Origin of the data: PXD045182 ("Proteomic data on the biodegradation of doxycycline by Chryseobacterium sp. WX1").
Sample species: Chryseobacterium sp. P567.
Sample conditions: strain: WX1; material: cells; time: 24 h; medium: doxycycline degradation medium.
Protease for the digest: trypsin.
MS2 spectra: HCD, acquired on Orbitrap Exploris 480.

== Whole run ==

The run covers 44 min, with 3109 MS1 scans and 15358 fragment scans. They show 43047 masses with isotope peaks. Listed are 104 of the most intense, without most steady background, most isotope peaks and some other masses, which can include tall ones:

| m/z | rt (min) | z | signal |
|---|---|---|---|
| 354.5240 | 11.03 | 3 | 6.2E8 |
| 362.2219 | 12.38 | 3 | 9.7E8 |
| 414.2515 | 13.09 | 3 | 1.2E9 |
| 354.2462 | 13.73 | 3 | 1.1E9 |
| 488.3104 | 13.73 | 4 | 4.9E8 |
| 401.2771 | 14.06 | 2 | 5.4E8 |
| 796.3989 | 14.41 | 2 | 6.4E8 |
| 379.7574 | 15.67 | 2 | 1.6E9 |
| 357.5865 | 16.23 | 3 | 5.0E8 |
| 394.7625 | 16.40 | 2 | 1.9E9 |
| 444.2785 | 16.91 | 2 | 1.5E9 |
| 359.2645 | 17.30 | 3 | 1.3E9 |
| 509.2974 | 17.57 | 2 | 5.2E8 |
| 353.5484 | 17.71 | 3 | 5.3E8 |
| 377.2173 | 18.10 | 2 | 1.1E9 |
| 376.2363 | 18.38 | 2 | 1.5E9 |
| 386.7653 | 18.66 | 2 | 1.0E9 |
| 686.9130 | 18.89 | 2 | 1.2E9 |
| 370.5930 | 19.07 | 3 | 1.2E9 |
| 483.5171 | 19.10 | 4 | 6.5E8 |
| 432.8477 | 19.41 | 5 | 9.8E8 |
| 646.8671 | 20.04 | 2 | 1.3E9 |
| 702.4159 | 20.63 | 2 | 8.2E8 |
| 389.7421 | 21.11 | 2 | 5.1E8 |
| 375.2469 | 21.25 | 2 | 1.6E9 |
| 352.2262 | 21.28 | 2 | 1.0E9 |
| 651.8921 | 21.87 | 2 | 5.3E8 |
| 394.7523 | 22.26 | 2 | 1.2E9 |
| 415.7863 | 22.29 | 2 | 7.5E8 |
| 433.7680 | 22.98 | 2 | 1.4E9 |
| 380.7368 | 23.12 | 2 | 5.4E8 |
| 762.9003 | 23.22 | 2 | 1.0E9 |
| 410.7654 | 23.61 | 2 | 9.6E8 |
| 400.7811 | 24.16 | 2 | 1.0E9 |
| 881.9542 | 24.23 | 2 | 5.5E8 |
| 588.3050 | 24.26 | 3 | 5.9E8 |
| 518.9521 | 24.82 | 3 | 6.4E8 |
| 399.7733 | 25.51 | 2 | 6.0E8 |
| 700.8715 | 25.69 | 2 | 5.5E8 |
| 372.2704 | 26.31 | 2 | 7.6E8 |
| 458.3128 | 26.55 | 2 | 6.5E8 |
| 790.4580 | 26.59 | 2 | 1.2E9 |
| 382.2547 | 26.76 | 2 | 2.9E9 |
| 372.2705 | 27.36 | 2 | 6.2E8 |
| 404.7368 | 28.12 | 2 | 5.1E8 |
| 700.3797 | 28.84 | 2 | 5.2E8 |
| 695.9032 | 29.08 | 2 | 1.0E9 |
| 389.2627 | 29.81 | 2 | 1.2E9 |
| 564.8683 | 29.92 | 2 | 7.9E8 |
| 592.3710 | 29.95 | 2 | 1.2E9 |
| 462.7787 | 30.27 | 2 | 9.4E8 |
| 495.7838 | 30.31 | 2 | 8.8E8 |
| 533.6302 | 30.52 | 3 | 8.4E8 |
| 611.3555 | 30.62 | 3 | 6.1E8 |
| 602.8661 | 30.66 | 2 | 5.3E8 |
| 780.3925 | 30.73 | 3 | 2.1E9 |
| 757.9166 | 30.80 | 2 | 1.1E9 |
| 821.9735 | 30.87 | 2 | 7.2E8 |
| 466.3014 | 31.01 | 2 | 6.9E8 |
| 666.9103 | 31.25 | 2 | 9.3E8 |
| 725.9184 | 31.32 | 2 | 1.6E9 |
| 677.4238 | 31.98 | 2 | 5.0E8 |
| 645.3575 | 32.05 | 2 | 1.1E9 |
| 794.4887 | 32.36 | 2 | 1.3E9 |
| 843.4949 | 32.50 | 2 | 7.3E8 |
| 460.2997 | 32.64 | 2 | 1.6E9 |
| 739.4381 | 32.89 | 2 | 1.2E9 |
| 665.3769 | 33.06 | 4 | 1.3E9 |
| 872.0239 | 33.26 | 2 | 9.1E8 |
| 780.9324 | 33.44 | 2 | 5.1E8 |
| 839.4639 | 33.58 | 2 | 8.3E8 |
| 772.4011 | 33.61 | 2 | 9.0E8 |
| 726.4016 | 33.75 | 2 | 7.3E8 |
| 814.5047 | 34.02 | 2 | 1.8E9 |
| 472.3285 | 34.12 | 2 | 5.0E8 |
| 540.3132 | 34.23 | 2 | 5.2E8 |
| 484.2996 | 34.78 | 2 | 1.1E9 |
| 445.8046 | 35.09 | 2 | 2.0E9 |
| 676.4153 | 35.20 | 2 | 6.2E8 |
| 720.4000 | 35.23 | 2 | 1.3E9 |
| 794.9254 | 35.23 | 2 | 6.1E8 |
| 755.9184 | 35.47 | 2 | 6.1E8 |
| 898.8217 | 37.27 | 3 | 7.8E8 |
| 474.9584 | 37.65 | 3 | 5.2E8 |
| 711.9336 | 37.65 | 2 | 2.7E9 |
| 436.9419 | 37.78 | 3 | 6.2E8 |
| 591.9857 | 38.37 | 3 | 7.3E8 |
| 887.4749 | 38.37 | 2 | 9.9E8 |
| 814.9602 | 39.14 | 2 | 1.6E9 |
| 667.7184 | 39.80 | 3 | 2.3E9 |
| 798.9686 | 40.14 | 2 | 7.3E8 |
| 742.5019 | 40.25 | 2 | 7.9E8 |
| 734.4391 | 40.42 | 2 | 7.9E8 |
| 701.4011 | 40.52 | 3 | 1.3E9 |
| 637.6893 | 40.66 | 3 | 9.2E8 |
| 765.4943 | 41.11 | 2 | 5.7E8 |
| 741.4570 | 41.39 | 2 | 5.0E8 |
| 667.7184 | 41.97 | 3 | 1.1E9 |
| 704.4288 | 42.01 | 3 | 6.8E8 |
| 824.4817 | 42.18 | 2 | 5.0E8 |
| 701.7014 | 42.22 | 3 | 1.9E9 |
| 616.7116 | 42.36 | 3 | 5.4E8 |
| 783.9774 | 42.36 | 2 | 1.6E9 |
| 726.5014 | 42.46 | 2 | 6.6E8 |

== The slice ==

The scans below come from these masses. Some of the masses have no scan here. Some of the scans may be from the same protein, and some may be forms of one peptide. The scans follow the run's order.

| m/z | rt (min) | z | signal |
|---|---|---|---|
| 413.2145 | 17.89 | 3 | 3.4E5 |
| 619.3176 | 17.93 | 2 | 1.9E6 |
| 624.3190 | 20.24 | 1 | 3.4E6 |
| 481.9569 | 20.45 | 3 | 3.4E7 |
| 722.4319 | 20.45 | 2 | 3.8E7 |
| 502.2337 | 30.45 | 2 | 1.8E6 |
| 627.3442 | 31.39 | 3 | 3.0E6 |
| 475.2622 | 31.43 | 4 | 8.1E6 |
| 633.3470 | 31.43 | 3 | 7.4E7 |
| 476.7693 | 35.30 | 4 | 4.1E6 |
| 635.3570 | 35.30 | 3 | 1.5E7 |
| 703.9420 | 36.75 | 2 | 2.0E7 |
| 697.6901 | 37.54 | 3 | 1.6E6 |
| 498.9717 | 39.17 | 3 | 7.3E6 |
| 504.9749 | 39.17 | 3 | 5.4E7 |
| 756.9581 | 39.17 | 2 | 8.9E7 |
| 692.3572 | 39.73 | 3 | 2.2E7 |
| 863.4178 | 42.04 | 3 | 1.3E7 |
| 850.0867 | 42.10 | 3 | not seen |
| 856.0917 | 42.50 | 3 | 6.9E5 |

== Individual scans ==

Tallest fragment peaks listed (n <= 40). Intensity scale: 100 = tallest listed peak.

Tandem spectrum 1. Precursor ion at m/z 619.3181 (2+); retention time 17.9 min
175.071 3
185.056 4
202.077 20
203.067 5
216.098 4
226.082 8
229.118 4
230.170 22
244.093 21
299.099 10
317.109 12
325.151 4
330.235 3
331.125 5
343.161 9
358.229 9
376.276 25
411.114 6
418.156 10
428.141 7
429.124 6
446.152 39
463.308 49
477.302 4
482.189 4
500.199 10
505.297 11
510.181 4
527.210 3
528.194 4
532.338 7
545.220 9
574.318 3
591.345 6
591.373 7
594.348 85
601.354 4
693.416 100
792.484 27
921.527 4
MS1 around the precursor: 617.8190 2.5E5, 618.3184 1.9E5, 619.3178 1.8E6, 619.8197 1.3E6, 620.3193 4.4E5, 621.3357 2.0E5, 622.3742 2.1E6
What it could be:
* DSNEVVMSK[TMT6plex] (near certain, 99%)
Source protein: Nicotinate phosphoribosyltransferase (pncB, A0A411DNK0, Chryseobacterium indologenes)
Interpreted peaks:
- y1 +K[TMT6plex], 376.276
- y2 +S, 463.308
- y3 +M, 594.348
- y4 +V, 693.416
- y5 +V, 792.484
- y6 +E, 921.527
- b2 +DS, 203.067
- b3 +N, 317.109
- b4 +E, 446.152
- b5 +V, 545.220
- b2-H2O, 185.056
- b3-H2O, 299.099
- b4-H2O, 428.141
- b4-NH3, 429.124
- b5-H2O, 527.210
- b5-NH3, 528.194
- a2, 175.071
- a4, 418.156
- NE-CO internal, 216.098
- NE-H2O internal, 226.082
- EV internal, 229.118
- NE internal, 244.093
- NEV-H2O internal, 325.151
- SNE internal, 331.125
- NEV internal, 343.161
- cleaved tag, 230.170

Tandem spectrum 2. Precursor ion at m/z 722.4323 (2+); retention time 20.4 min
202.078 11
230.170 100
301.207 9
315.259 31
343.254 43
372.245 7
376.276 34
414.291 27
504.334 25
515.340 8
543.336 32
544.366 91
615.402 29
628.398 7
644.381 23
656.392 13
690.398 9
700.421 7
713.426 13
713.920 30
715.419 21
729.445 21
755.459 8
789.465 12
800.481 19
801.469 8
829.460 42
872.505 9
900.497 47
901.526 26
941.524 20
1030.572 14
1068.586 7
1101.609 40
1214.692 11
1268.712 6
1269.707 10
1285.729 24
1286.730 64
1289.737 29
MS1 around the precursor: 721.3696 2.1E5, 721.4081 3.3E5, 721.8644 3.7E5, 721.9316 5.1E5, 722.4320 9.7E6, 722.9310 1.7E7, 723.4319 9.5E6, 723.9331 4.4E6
What it could be:
* [TMT6plex]-IAETANAPAK[TMT6plex] (near certain, 99%)
Source protein: Large ribosomal subunit protein uL10 (rplJ, A0A411DI83, Chryseobacterium indologenes)
Interpreted peaks:
- y1 +K[TMT6plex], 376.276
- y3 +PA, 544.366
- y4 +A, 615.402
- y5 +N, 729.445
- y6 +A, 800.481
- y7 +T, 901.526
- y8 +E, 1030.572
- y9 +A, 1101.609
- b1 +[TMT6plex]-I, 343.254
- b2 +A, 414.291
- b3 +E, 543.336
- b4 +T, 644.381
- b5 +A, 715.419
- b6 +N, 829.460
- b7 +A, 900.497
- b9 +PA, 1068.586
- a1, 315.259
- a3, 515.340
- a6, 801.469
- a7, 872.505
- precursor-H2O++, 713.426
- precursor-NH3++, 713.920
- cleaved tag, 230.170

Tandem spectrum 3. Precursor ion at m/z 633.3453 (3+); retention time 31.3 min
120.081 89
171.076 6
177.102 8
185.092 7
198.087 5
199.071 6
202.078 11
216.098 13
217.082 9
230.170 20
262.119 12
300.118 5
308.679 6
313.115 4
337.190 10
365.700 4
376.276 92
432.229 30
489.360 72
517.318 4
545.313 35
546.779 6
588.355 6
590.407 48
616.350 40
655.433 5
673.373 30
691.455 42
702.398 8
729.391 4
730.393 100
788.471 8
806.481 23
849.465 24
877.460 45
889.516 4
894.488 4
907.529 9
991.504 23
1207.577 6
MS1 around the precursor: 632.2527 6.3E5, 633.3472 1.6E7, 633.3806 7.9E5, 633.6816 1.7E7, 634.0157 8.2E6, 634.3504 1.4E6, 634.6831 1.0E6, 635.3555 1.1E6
What it could be:
* [TMT6plex]-SDLAGGFNTDTTLK[TMT6plex] (near certain, 99%)
Source protein: Type IX secretion system outer membrane channel protein PorV (porV, A0A411DIV8, Chryseobacterium indologenes)
Interpreted peaks:
- y1 +K[TMT6plex], 376.276
- y2 +L, 489.360
- y3 +T, 590.407
- y4 +T, 691.455
- y5 +D, 806.481
- y6 +T, 907.529
- b2 +[TMT6plex]-SD, 432.229
- b3 +L, 545.313
- b4 +A, 616.350
- b5 +G, 673.373
- b6 +G, 730.393
- b7 +F, 877.460
- b8 +N, 991.504
- b10 +TD, 1207.577
- y5-H2O, 788.471
- y6-H2O, 889.516
- a3, 517.318
- a4, 588.355
- a6, 702.398
- a7, 849.465
- NT-H2O internal, 198.087
- TD-H2O internal, 199.071
- NT internal, 216.098
- TD internal, 217.082
- FN internal, 262.119
- imm(F), 120.081
- cleaved tag, 230.170

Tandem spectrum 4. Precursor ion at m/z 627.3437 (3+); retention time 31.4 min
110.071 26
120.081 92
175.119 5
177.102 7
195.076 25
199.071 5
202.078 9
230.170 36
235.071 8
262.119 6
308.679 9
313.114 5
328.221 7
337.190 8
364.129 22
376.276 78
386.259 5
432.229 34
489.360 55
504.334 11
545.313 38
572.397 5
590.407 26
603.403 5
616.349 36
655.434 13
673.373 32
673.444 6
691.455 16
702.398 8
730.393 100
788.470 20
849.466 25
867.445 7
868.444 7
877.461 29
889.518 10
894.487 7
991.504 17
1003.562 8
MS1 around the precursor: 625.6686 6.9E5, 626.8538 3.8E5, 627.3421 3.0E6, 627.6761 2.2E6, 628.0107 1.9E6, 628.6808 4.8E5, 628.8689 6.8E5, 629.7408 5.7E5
What it could be:
* [TMT6plex]-SDLAGGFNTD[Dehydrated]TTLK[TMT6plex] (toss-up, 45%)
* [TMT6plex]-SDLAGGFNTDT[Dehydrated]TLK[TMT6plex] (long shot, 25%)
* [TMT6plex]-SDLAGGFNT[Dehydrated]DTTLK[TMT6plex] (long shot, 15%)
* anything else (long shot, 15%)
Source protein: Type IX secretion system outer membrane channel protein PorV (porV, A0A411DIV8, Chryseobacterium indologenes)
Interpreted peaks for the leading candidate:
- y1 +K[TMT6plex], 376.276
- y2 +L, 489.360
- y3 +T, 590.407
- y4 +T, 691.455
- y5 +D[Dehydrated], 788.470
- y6 +T, 889.518
- y7 +N, 1003.562
- b2 +[TMT6plex]-SD, 432.229
- b3 +L, 545.313
- b4 +A, 616.349
- b5 +G, 673.373
- b6 +G, 730.393
- b7 +F, 877.461
- b8 +N, 991.504
- y3-H2O, 572.397
- y4-H2O, 673.444
- a6, 702.398
- a7, 849.466
- TD[Dehydrated] internal, 199.071
- FN internal, 262.119
- NTD[Dehydrated] internal, 313.114
- imm(F), 120.081
- cleaved tag, 230.170

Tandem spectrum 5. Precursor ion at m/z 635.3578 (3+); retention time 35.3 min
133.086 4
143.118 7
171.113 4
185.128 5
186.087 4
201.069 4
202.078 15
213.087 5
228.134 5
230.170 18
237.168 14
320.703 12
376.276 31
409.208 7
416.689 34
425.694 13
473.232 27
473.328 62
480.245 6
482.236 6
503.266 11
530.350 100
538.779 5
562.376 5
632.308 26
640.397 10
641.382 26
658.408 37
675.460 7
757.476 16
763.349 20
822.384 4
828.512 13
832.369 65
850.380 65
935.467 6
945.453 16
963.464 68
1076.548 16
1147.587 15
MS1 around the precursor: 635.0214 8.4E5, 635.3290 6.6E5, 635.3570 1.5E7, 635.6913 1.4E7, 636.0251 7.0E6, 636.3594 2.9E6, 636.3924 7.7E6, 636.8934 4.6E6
What it could be:
* [TMT6plex]-ASDEMSLLAVQGPK[TMT6plex] (near certain, 99%)
Source protein: Aminomethyltransferase (gcvT, A0A411DM20, Chryseobacterium indologenes)
Interpreted peaks:
- y1 +K[TMT6plex], 376.276
- y2 +P, 473.328
- y2++, 237.168
- y3 +G, 530.350
- y4 +Q, 658.408
- y5 +V, 757.476
- y6 +A, 828.512
- b3 +[TMT6plex]-ASD, 503.266
- b4 +E, 632.308
- b5 +M, 763.349
- b6 +S, 850.380
- b7 +L, 963.464
- b8 +L, 1076.548
- b9 +A, 1147.587
- y4-H2O, 640.397
- y4-NH3, 641.382
- b6-H2O, 832.369
- b7-H2O, 945.453
- a6, 822.384
- a7, 935.467
- AV-CO internal, 143.118
- AV internal, 171.113
- LA internal, 185.128
- QG internal, 186.087
- VQ internal, 228.134
- cleaved tag, 230.170

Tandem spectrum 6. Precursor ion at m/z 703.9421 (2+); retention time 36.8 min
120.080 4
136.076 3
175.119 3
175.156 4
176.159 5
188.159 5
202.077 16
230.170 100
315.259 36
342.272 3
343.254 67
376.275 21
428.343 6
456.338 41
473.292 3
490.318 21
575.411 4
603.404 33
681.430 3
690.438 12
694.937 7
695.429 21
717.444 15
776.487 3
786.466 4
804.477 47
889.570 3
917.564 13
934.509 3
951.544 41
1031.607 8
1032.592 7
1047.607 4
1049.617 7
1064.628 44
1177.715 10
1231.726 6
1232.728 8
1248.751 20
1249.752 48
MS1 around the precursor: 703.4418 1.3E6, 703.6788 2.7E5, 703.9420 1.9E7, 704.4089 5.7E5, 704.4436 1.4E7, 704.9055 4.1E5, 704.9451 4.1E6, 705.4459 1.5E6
What it could be:
* [TMT6plex]-IIFSNLNK[TMT6plex] (very likely, 90%)
Interpreted peaks:
- y1 +K[TMT6plex], 376.275
- y2 +N, 490.318
- y4 +NL, 717.444
- y6 +FS, 951.544
- y7 +I, 1064.628
- b1 +[TMT6plex]-I, 343.254
- b2 +I, 456.338
- b3 +F, 603.404
- b4 +S, 690.438
- b5 +N, 804.477
- b6 +L, 917.564
- b7 +N, 1031.607
- y2-NH3, 473.292
- y6-NH3, 934.509
- y7-NH3, 1047.607
- b5-H2O, 786.466
- a1, 315.259
- a2, 428.343
- a3, 575.411
- a5, 776.487
- a6, 889.570
- precursor-H2O++, 694.937
- precursor-NH3++, 695.429
- imm(F), 120.080
- cleaved tag, 230.170

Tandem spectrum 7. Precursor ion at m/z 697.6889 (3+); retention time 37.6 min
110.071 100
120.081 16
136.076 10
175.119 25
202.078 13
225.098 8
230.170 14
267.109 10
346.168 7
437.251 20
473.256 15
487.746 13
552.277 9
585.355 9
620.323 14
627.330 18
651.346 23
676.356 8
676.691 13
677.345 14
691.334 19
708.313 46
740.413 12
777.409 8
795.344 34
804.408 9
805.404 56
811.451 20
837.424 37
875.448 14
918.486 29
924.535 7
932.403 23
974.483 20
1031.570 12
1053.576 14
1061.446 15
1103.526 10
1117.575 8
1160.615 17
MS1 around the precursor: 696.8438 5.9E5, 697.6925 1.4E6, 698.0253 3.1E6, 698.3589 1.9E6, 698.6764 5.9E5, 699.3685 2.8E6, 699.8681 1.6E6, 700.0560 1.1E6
What it could be:
* [TMT6plex]-M[Oxidation]ANELALEHWVDVYR (near certain, 99%)
Source protein: Nicotinate phosphoribosyltransferase (pncB, A0A411DNK0, Chryseobacterium indologenes)
Interpreted peaks:
- y1 +R, 175.119
- y3 +VY, 437.251
- y4 +D, 552.277
- y5 +V, 651.346
- y6 +W, 837.424
- y7 +H, 974.483
- y7++, 487.746
- y8 +E, 1103.526
- b4, 691.334
- b5 +L, 804.408
- b6 +A, 875.448
- b8 +LE, 1117.575
- b4-CH4SO, 627.330
- b5-CH4SO, 740.413
- b6-CH4SO, 811.451
- b7-CH4SO, 924.535
- b8-CH4SO, 1053.576
- precursor-CH4SO+++, 676.356
- EH internal, 267.109
- imm(H), 110.071
- imm(Y), 136.076
- cleaved tag, 230.170
- precursor-CH4SO+++ M+1, 676.691

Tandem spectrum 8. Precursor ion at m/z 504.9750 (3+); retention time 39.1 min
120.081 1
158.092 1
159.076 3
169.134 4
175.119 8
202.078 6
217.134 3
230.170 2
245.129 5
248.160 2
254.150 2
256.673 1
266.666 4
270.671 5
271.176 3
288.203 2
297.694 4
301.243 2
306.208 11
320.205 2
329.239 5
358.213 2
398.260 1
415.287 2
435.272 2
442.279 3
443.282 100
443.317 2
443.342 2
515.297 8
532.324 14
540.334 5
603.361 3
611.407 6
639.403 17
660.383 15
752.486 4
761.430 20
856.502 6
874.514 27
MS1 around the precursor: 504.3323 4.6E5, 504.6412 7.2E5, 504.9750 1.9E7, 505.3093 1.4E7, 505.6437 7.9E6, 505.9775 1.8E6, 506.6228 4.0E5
What it could be:
* [TMT6plex]-VNPVLTGAPFLR (near certain, 99%)
Source protein: Type IX secretion system outer membrane channel protein PorV (porV, A0A411DIV8, Chryseobacterium indologenes)
Interpreted peaks:
- y1 +R, 175.119
- y2 +L, 288.203
- y3 +F, 435.272
- y4 +P, 532.324
- y4++, 266.666
- y5 +A, 603.361
- y6 +G, 660.383
- y7 +T, 761.430
- y8 +L, 874.514
- b1 +[TMT6plex]-V, 329.239
- b2 +N, 443.282
- b3 +P, 540.334
- b4 +V, 639.403
- b5 +L, 752.486
- y1-NH3, 158.092
- y2-NH3, 271.176
- y4-NH3, 515.297
- y8-H2O, 856.502
- a1, 301.243
- a2, 415.287
- a4, 611.407
- TG internal, 159.076
- PF-CO internal, 217.134
- PF internal, 245.129
- PFL internal, 358.213
- imm(F), 120.081
- cleaved tag, 230.170

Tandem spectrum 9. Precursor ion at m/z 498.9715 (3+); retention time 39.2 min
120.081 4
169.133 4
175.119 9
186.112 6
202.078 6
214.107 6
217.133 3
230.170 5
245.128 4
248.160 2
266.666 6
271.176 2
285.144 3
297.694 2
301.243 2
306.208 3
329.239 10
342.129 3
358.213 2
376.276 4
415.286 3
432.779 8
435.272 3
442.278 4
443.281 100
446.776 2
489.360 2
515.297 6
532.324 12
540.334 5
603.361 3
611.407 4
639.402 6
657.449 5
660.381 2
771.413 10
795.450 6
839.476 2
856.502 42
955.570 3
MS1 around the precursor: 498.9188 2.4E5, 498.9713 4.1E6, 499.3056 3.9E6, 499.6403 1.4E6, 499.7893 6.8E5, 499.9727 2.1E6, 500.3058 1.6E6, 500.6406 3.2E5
Compared with scan 8, this peptide measures about 18.01 Da lighter. Recurring here: that scan's b3, b4, y1, y3, y4, y4++, y5 and y6. Moved by the same mass: scan 8's y8 to 856.502.
What it could be:
* [TMT6plex]-VNPVLT[Dehydrated]GAPFLR (very likely, 90%)
Source protein: Type IX secretion system outer membrane channel protein PorV (porV, A0A411DIV8, Chryseobacterium indologenes)
Interpreted peaks:
- y1 +R, 175.119
- y3 +FL, 435.272
- y4 +P, 532.324
- y4++, 266.666
- y5 +A, 603.361
- y6 +G, 660.381
- y8 +LT[Dehydrated], 856.502
- y9 +V, 955.570
- b1 +[TMT6plex]-V, 329.239
- b2 +N, 443.281
- b3 +P, 540.334
- b4 +V, 639.402
- y2-NH3, 271.176
- y4-NH3, 515.297
- y8-NH3, 839.476
- a1, 301.243
- a2, 415.286
- a4, 611.407
- PF-CO internal, 217.133
- PF internal, 245.128
- PFL internal, 358.213
- imm(F), 120.081
- cleaved tag, 230.170

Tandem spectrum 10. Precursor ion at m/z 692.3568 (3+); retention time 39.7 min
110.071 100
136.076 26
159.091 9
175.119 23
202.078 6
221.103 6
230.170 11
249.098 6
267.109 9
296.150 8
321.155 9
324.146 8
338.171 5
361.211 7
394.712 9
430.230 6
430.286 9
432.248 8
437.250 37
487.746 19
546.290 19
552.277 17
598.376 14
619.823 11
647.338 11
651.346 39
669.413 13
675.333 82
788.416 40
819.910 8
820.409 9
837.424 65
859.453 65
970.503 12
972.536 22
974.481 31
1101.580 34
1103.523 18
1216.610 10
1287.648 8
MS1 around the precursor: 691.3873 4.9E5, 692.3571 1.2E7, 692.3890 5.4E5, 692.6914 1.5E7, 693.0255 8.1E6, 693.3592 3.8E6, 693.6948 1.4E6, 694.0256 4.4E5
Against scan 7, the neutral mass is about 16.00 Da lighter. Recurring here: scan 7's y1, y3, y4, y5, y6, y7, y7++ and y8. Shifted by that mass: that scan's b4 to 675.333, b5 to 788.416, b6 to 859.453, b8 to 1101.580.
What it could be:
* [TMT6plex]-MANELALEHWVDVYR (near certain, 99%)
Source protein: Nicotinate phosphoribosyltransferase (pncB, A0A411DNK0, Chryseobacterium indologenes)
Interpreted peaks:
- y1 +R, 175.119
- y3 +VY, 437.250
- y4 +D, 552.277
- y5 +V, 651.346
- y6 +W, 837.424
- y7 +H, 974.481
- y7++, 487.746
- y8 +E, 1103.523
- y9 +L, 1216.610
- y10 +A, 1287.648
- b1 +[TMT6plex]-M, 361.211
- b2 +A, 432.248
- b3 +N, 546.290
- b4 +E, 675.333
- b5 +L, 788.416
- b6 +A, 859.453
- b7 +L, 972.536
- b8 +E, 1101.580
- b9++ +H, 619.823
- b12++ +WVD, 819.910
- y2-NH3, 321.155
- a4, 647.338
- EH-H2O internal, 249.098
- EH internal, 267.109
- HW-CO internal, 296.150
- HW internal, 324.146
- imm(H), 110.071
- imm(Y), 136.076
- imm(W), 159.091
- cleaved tag, 230.170
- b12++ M+1, 820.409

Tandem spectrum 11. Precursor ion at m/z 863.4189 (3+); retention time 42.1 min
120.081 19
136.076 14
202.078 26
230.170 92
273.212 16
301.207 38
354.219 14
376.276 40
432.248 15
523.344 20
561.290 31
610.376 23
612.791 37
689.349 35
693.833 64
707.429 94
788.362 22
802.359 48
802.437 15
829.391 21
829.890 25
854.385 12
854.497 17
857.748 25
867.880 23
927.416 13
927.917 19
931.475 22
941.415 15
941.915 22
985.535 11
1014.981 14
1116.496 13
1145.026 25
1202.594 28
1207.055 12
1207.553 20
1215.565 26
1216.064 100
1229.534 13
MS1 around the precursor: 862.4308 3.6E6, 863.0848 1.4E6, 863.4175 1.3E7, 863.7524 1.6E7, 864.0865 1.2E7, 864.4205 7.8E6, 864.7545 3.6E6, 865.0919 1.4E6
What it could be:
* [TMT6plex]-AMEQIEGVDYSEMFPSFK[TMT6plex] and a sodium ion in place of a proton (+21.982 Da), position not fixed by the fragments (very likely, 90%)
Source protein: Large ribosomal subunit protein uL10 (rplJ, A0A411DI83, Chryseobacterium indologenes)
Interpreted peaks:
- y1 +K[TMT6plex], 376.276
- y2 +F, 523.344
- y3 +S, 610.376
- y4 +P, 707.429
- y4++, 354.219
- y5 +F, 854.497
- y6 +M, 985.535
- y9++ +YSE[Cation:Na], 693.833
- y12++ +GVD, 829.391
- b1 +[TMT6plex]-A, 301.207
- b2 +M, 432.248
- b3 +E, 561.290
- b4 +Q, 689.349
- b5 +I, 802.437
- b6 +E, 931.475
- b9 +GVD, 1202.594
- a1, 273.212
- precursor-NH3+++, 857.748
- imm(F), 120.081
- imm(Y), 136.076
- cleaved tag, 230.170
- y12++ M+1, 829.890

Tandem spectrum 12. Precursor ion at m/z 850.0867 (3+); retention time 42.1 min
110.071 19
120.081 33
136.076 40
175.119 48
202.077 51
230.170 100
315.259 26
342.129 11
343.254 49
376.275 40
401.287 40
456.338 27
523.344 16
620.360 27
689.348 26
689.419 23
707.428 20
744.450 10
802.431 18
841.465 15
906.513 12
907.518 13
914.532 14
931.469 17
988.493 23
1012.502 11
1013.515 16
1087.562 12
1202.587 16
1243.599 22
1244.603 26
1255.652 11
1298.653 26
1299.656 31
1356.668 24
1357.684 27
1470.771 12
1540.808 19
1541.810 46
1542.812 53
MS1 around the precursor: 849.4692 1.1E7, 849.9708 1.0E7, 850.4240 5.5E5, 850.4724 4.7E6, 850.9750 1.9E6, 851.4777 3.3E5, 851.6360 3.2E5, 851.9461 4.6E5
Relative to scan 11, this peptide measures about 40.00 Da lighter. Shared peaks include that scan's b4, b5, b6, b9, y1, y2 and y4.
What it could be:
* [TMT6plex]-AMEQIEGVDYS[Dehydrated]EMFPSFK[TMT6plex] (toss-up, 50%)
* [TMT6plex]-AMEQIEGVDYSE[Dehydrated]MFPSFK[TMT6plex] (long shot, 25%)
* [TMT6plex]-AMEQIEGVDYSEMFPS[Dehydrated]FK[TMT6plex] (long shot, 5%)
* anything else (long shot, 20%)
Source protein: Large ribosomal subunit protein uL10 (rplJ, A0A411DI83, Chryseobacterium indologenes)
Interpreted peaks for the leading candidate:
- y1 +K[TMT6plex], 376.275
- y2 +F, 523.344
- y4 +PS, 707.428
- b4, 689.348
- b5 +I, 802.431
- b6 +E, 931.469
- b7 +G, 988.493
- b8 +V, 1087.562
- b9 +D, 1202.587
- y4-H2O, 689.419
- imm(F), 120.081
- imm(Y), 136.076
- cleaved tag, 230.170

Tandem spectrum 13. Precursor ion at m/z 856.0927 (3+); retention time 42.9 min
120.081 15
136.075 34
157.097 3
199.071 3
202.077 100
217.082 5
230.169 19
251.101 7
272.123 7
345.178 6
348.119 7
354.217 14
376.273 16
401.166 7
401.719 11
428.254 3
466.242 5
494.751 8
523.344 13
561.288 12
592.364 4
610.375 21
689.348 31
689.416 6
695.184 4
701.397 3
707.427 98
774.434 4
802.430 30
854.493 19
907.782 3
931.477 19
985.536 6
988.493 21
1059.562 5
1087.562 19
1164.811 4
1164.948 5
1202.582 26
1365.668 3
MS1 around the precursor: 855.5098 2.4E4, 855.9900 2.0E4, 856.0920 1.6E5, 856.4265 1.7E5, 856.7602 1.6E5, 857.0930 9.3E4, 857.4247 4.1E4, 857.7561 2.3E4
Compared with scan 11, the neutral mass is about 21.98 Da lighter. Recurring here: that scan's b9, y1, y2, y3, y4, y4++, y5 and y6.
What it could be:
* [TMT6plex]-AMEQIEGVDYSEMFPSFK[TMT6plex] (near certain, 99%)
Source protein: Large ribosomal subunit protein uL10 (rplJ, A0A411DI83, Chryseobacterium indologenes)
Interpreted peaks:
- y1 +K[TMT6plex], 376.273
- y2 +F, 523.344
- y3 +S, 610.375
- y4 +P, 707.427
- y4++, 354.217
- y5 +F, 854.493
- y6 +M, 985.536
- b3 +[TMT6plex]-AME, 561.288
- b4 +Q, 689.348
- b5 +I, 802.430
- b6 +E, 931.477
- b7 +G, 988.493
- b8 +V, 1087.562
- b9 +D, 1202.582
- y3-H2O, 592.364
- y4-H2O, 689.416
- a5, 774.434
- a8, 1059.562
- GV internal, 157.097
- SE-H2O internal, 199.071
- SE internal, 217.082
- YS internal, 251.101
- GVD internal, 272.123
- SEM internal, 348.119
- EGVD internal, 401.166
- imm(F), 120.081
- imm(Y), 136.075
- cleaved tag, 230.169

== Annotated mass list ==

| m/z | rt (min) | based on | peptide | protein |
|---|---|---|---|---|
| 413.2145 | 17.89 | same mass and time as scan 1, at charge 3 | DSNEVVMSK[TMT6plex] | pncB |
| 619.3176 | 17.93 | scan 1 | DSNEVVMSK[TMT6plex] | pncB |
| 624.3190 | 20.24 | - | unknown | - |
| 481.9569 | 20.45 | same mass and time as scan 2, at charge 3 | [TMT6plex]-IAETANAPAK[TMT6plex] | rplJ |
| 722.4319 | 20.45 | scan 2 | [TMT6plex]-IAETANAPAK[TMT6plex] | rplJ |
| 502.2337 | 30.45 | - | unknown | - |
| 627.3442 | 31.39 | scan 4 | [TMT6plex]-SDLAGGFNTD[Dehydrated]TTLK[TMT6plex] (site uncertain) | porV |
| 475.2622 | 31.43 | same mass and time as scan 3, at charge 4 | [TMT6plex]-SDLAGGFNTDTTLK[TMT6plex] | porV |
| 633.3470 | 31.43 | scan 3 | [TMT6plex]-SDLAGGFNTDTTLK[TMT6plex] | porV |
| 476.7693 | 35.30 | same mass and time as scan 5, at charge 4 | [TMT6plex]-ASDEMSLLAVQGPK[TMT6plex] | gcvT |
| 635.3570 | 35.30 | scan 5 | [TMT6plex]-ASDEMSLLAVQGPK[TMT6plex] | gcvT |
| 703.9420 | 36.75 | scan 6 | [TMT6plex]-IIFSNLNK[TMT6plex] | - |
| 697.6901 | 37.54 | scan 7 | [TMT6plex]-M[Oxidation]ANELALEHWVDVYR | pncB |
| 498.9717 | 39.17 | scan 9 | [TMT6plex]-VNPVLT[Dehydrated]GAPFLR | porV |
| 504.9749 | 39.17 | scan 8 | [TMT6plex]-VNPVLTGAPFLR | porV |
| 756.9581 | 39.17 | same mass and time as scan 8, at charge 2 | [TMT6plex]-VNPVLTGAPFLR | porV |
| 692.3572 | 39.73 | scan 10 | [TMT6plex]-MANELALEHWVDVYR | pncB |
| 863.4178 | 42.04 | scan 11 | [TMT6plex]-AMEQIEGVDYSEMFPSFK[TMT6plex] plus a sodium ion in place of a proton (+21.982 Da), site not determined | rplJ |
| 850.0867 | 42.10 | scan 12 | [TMT6plex]-AMEQIEGVDYS[Dehydrated]EMFPSFK[TMT6plex] (site uncertain) | rplJ |
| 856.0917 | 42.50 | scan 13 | [TMT6plex]-AMEQIEGVDYSEMFPSFK[TMT6plex] | rplJ |

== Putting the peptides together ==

- Scans 1, 7 and 10: 2 peptides of Nicotinate phosphoribosyltransferase (pncB, A0A411DNK0, Chryseobacterium indologenes). These scans cover residues 141-149 and 229-243 of its 392 residues.
- Scans 2, 11, 12 and 13: 2 peptides of Large ribosomal subunit protein uL10 (rplJ, A0A411DI83, Chryseobacterium indologenes). These scans cover residues 61-78 and 85-94 of its 195 residues.
- Scans 3, 4, 8 and 9: 2 peptides of Type IX secretion system outer membrane channel protein PorV (porV, A0A411DIV8, Chryseobacterium indologenes). These scans cover residues 27-38 and 170-183 of its 387 residues.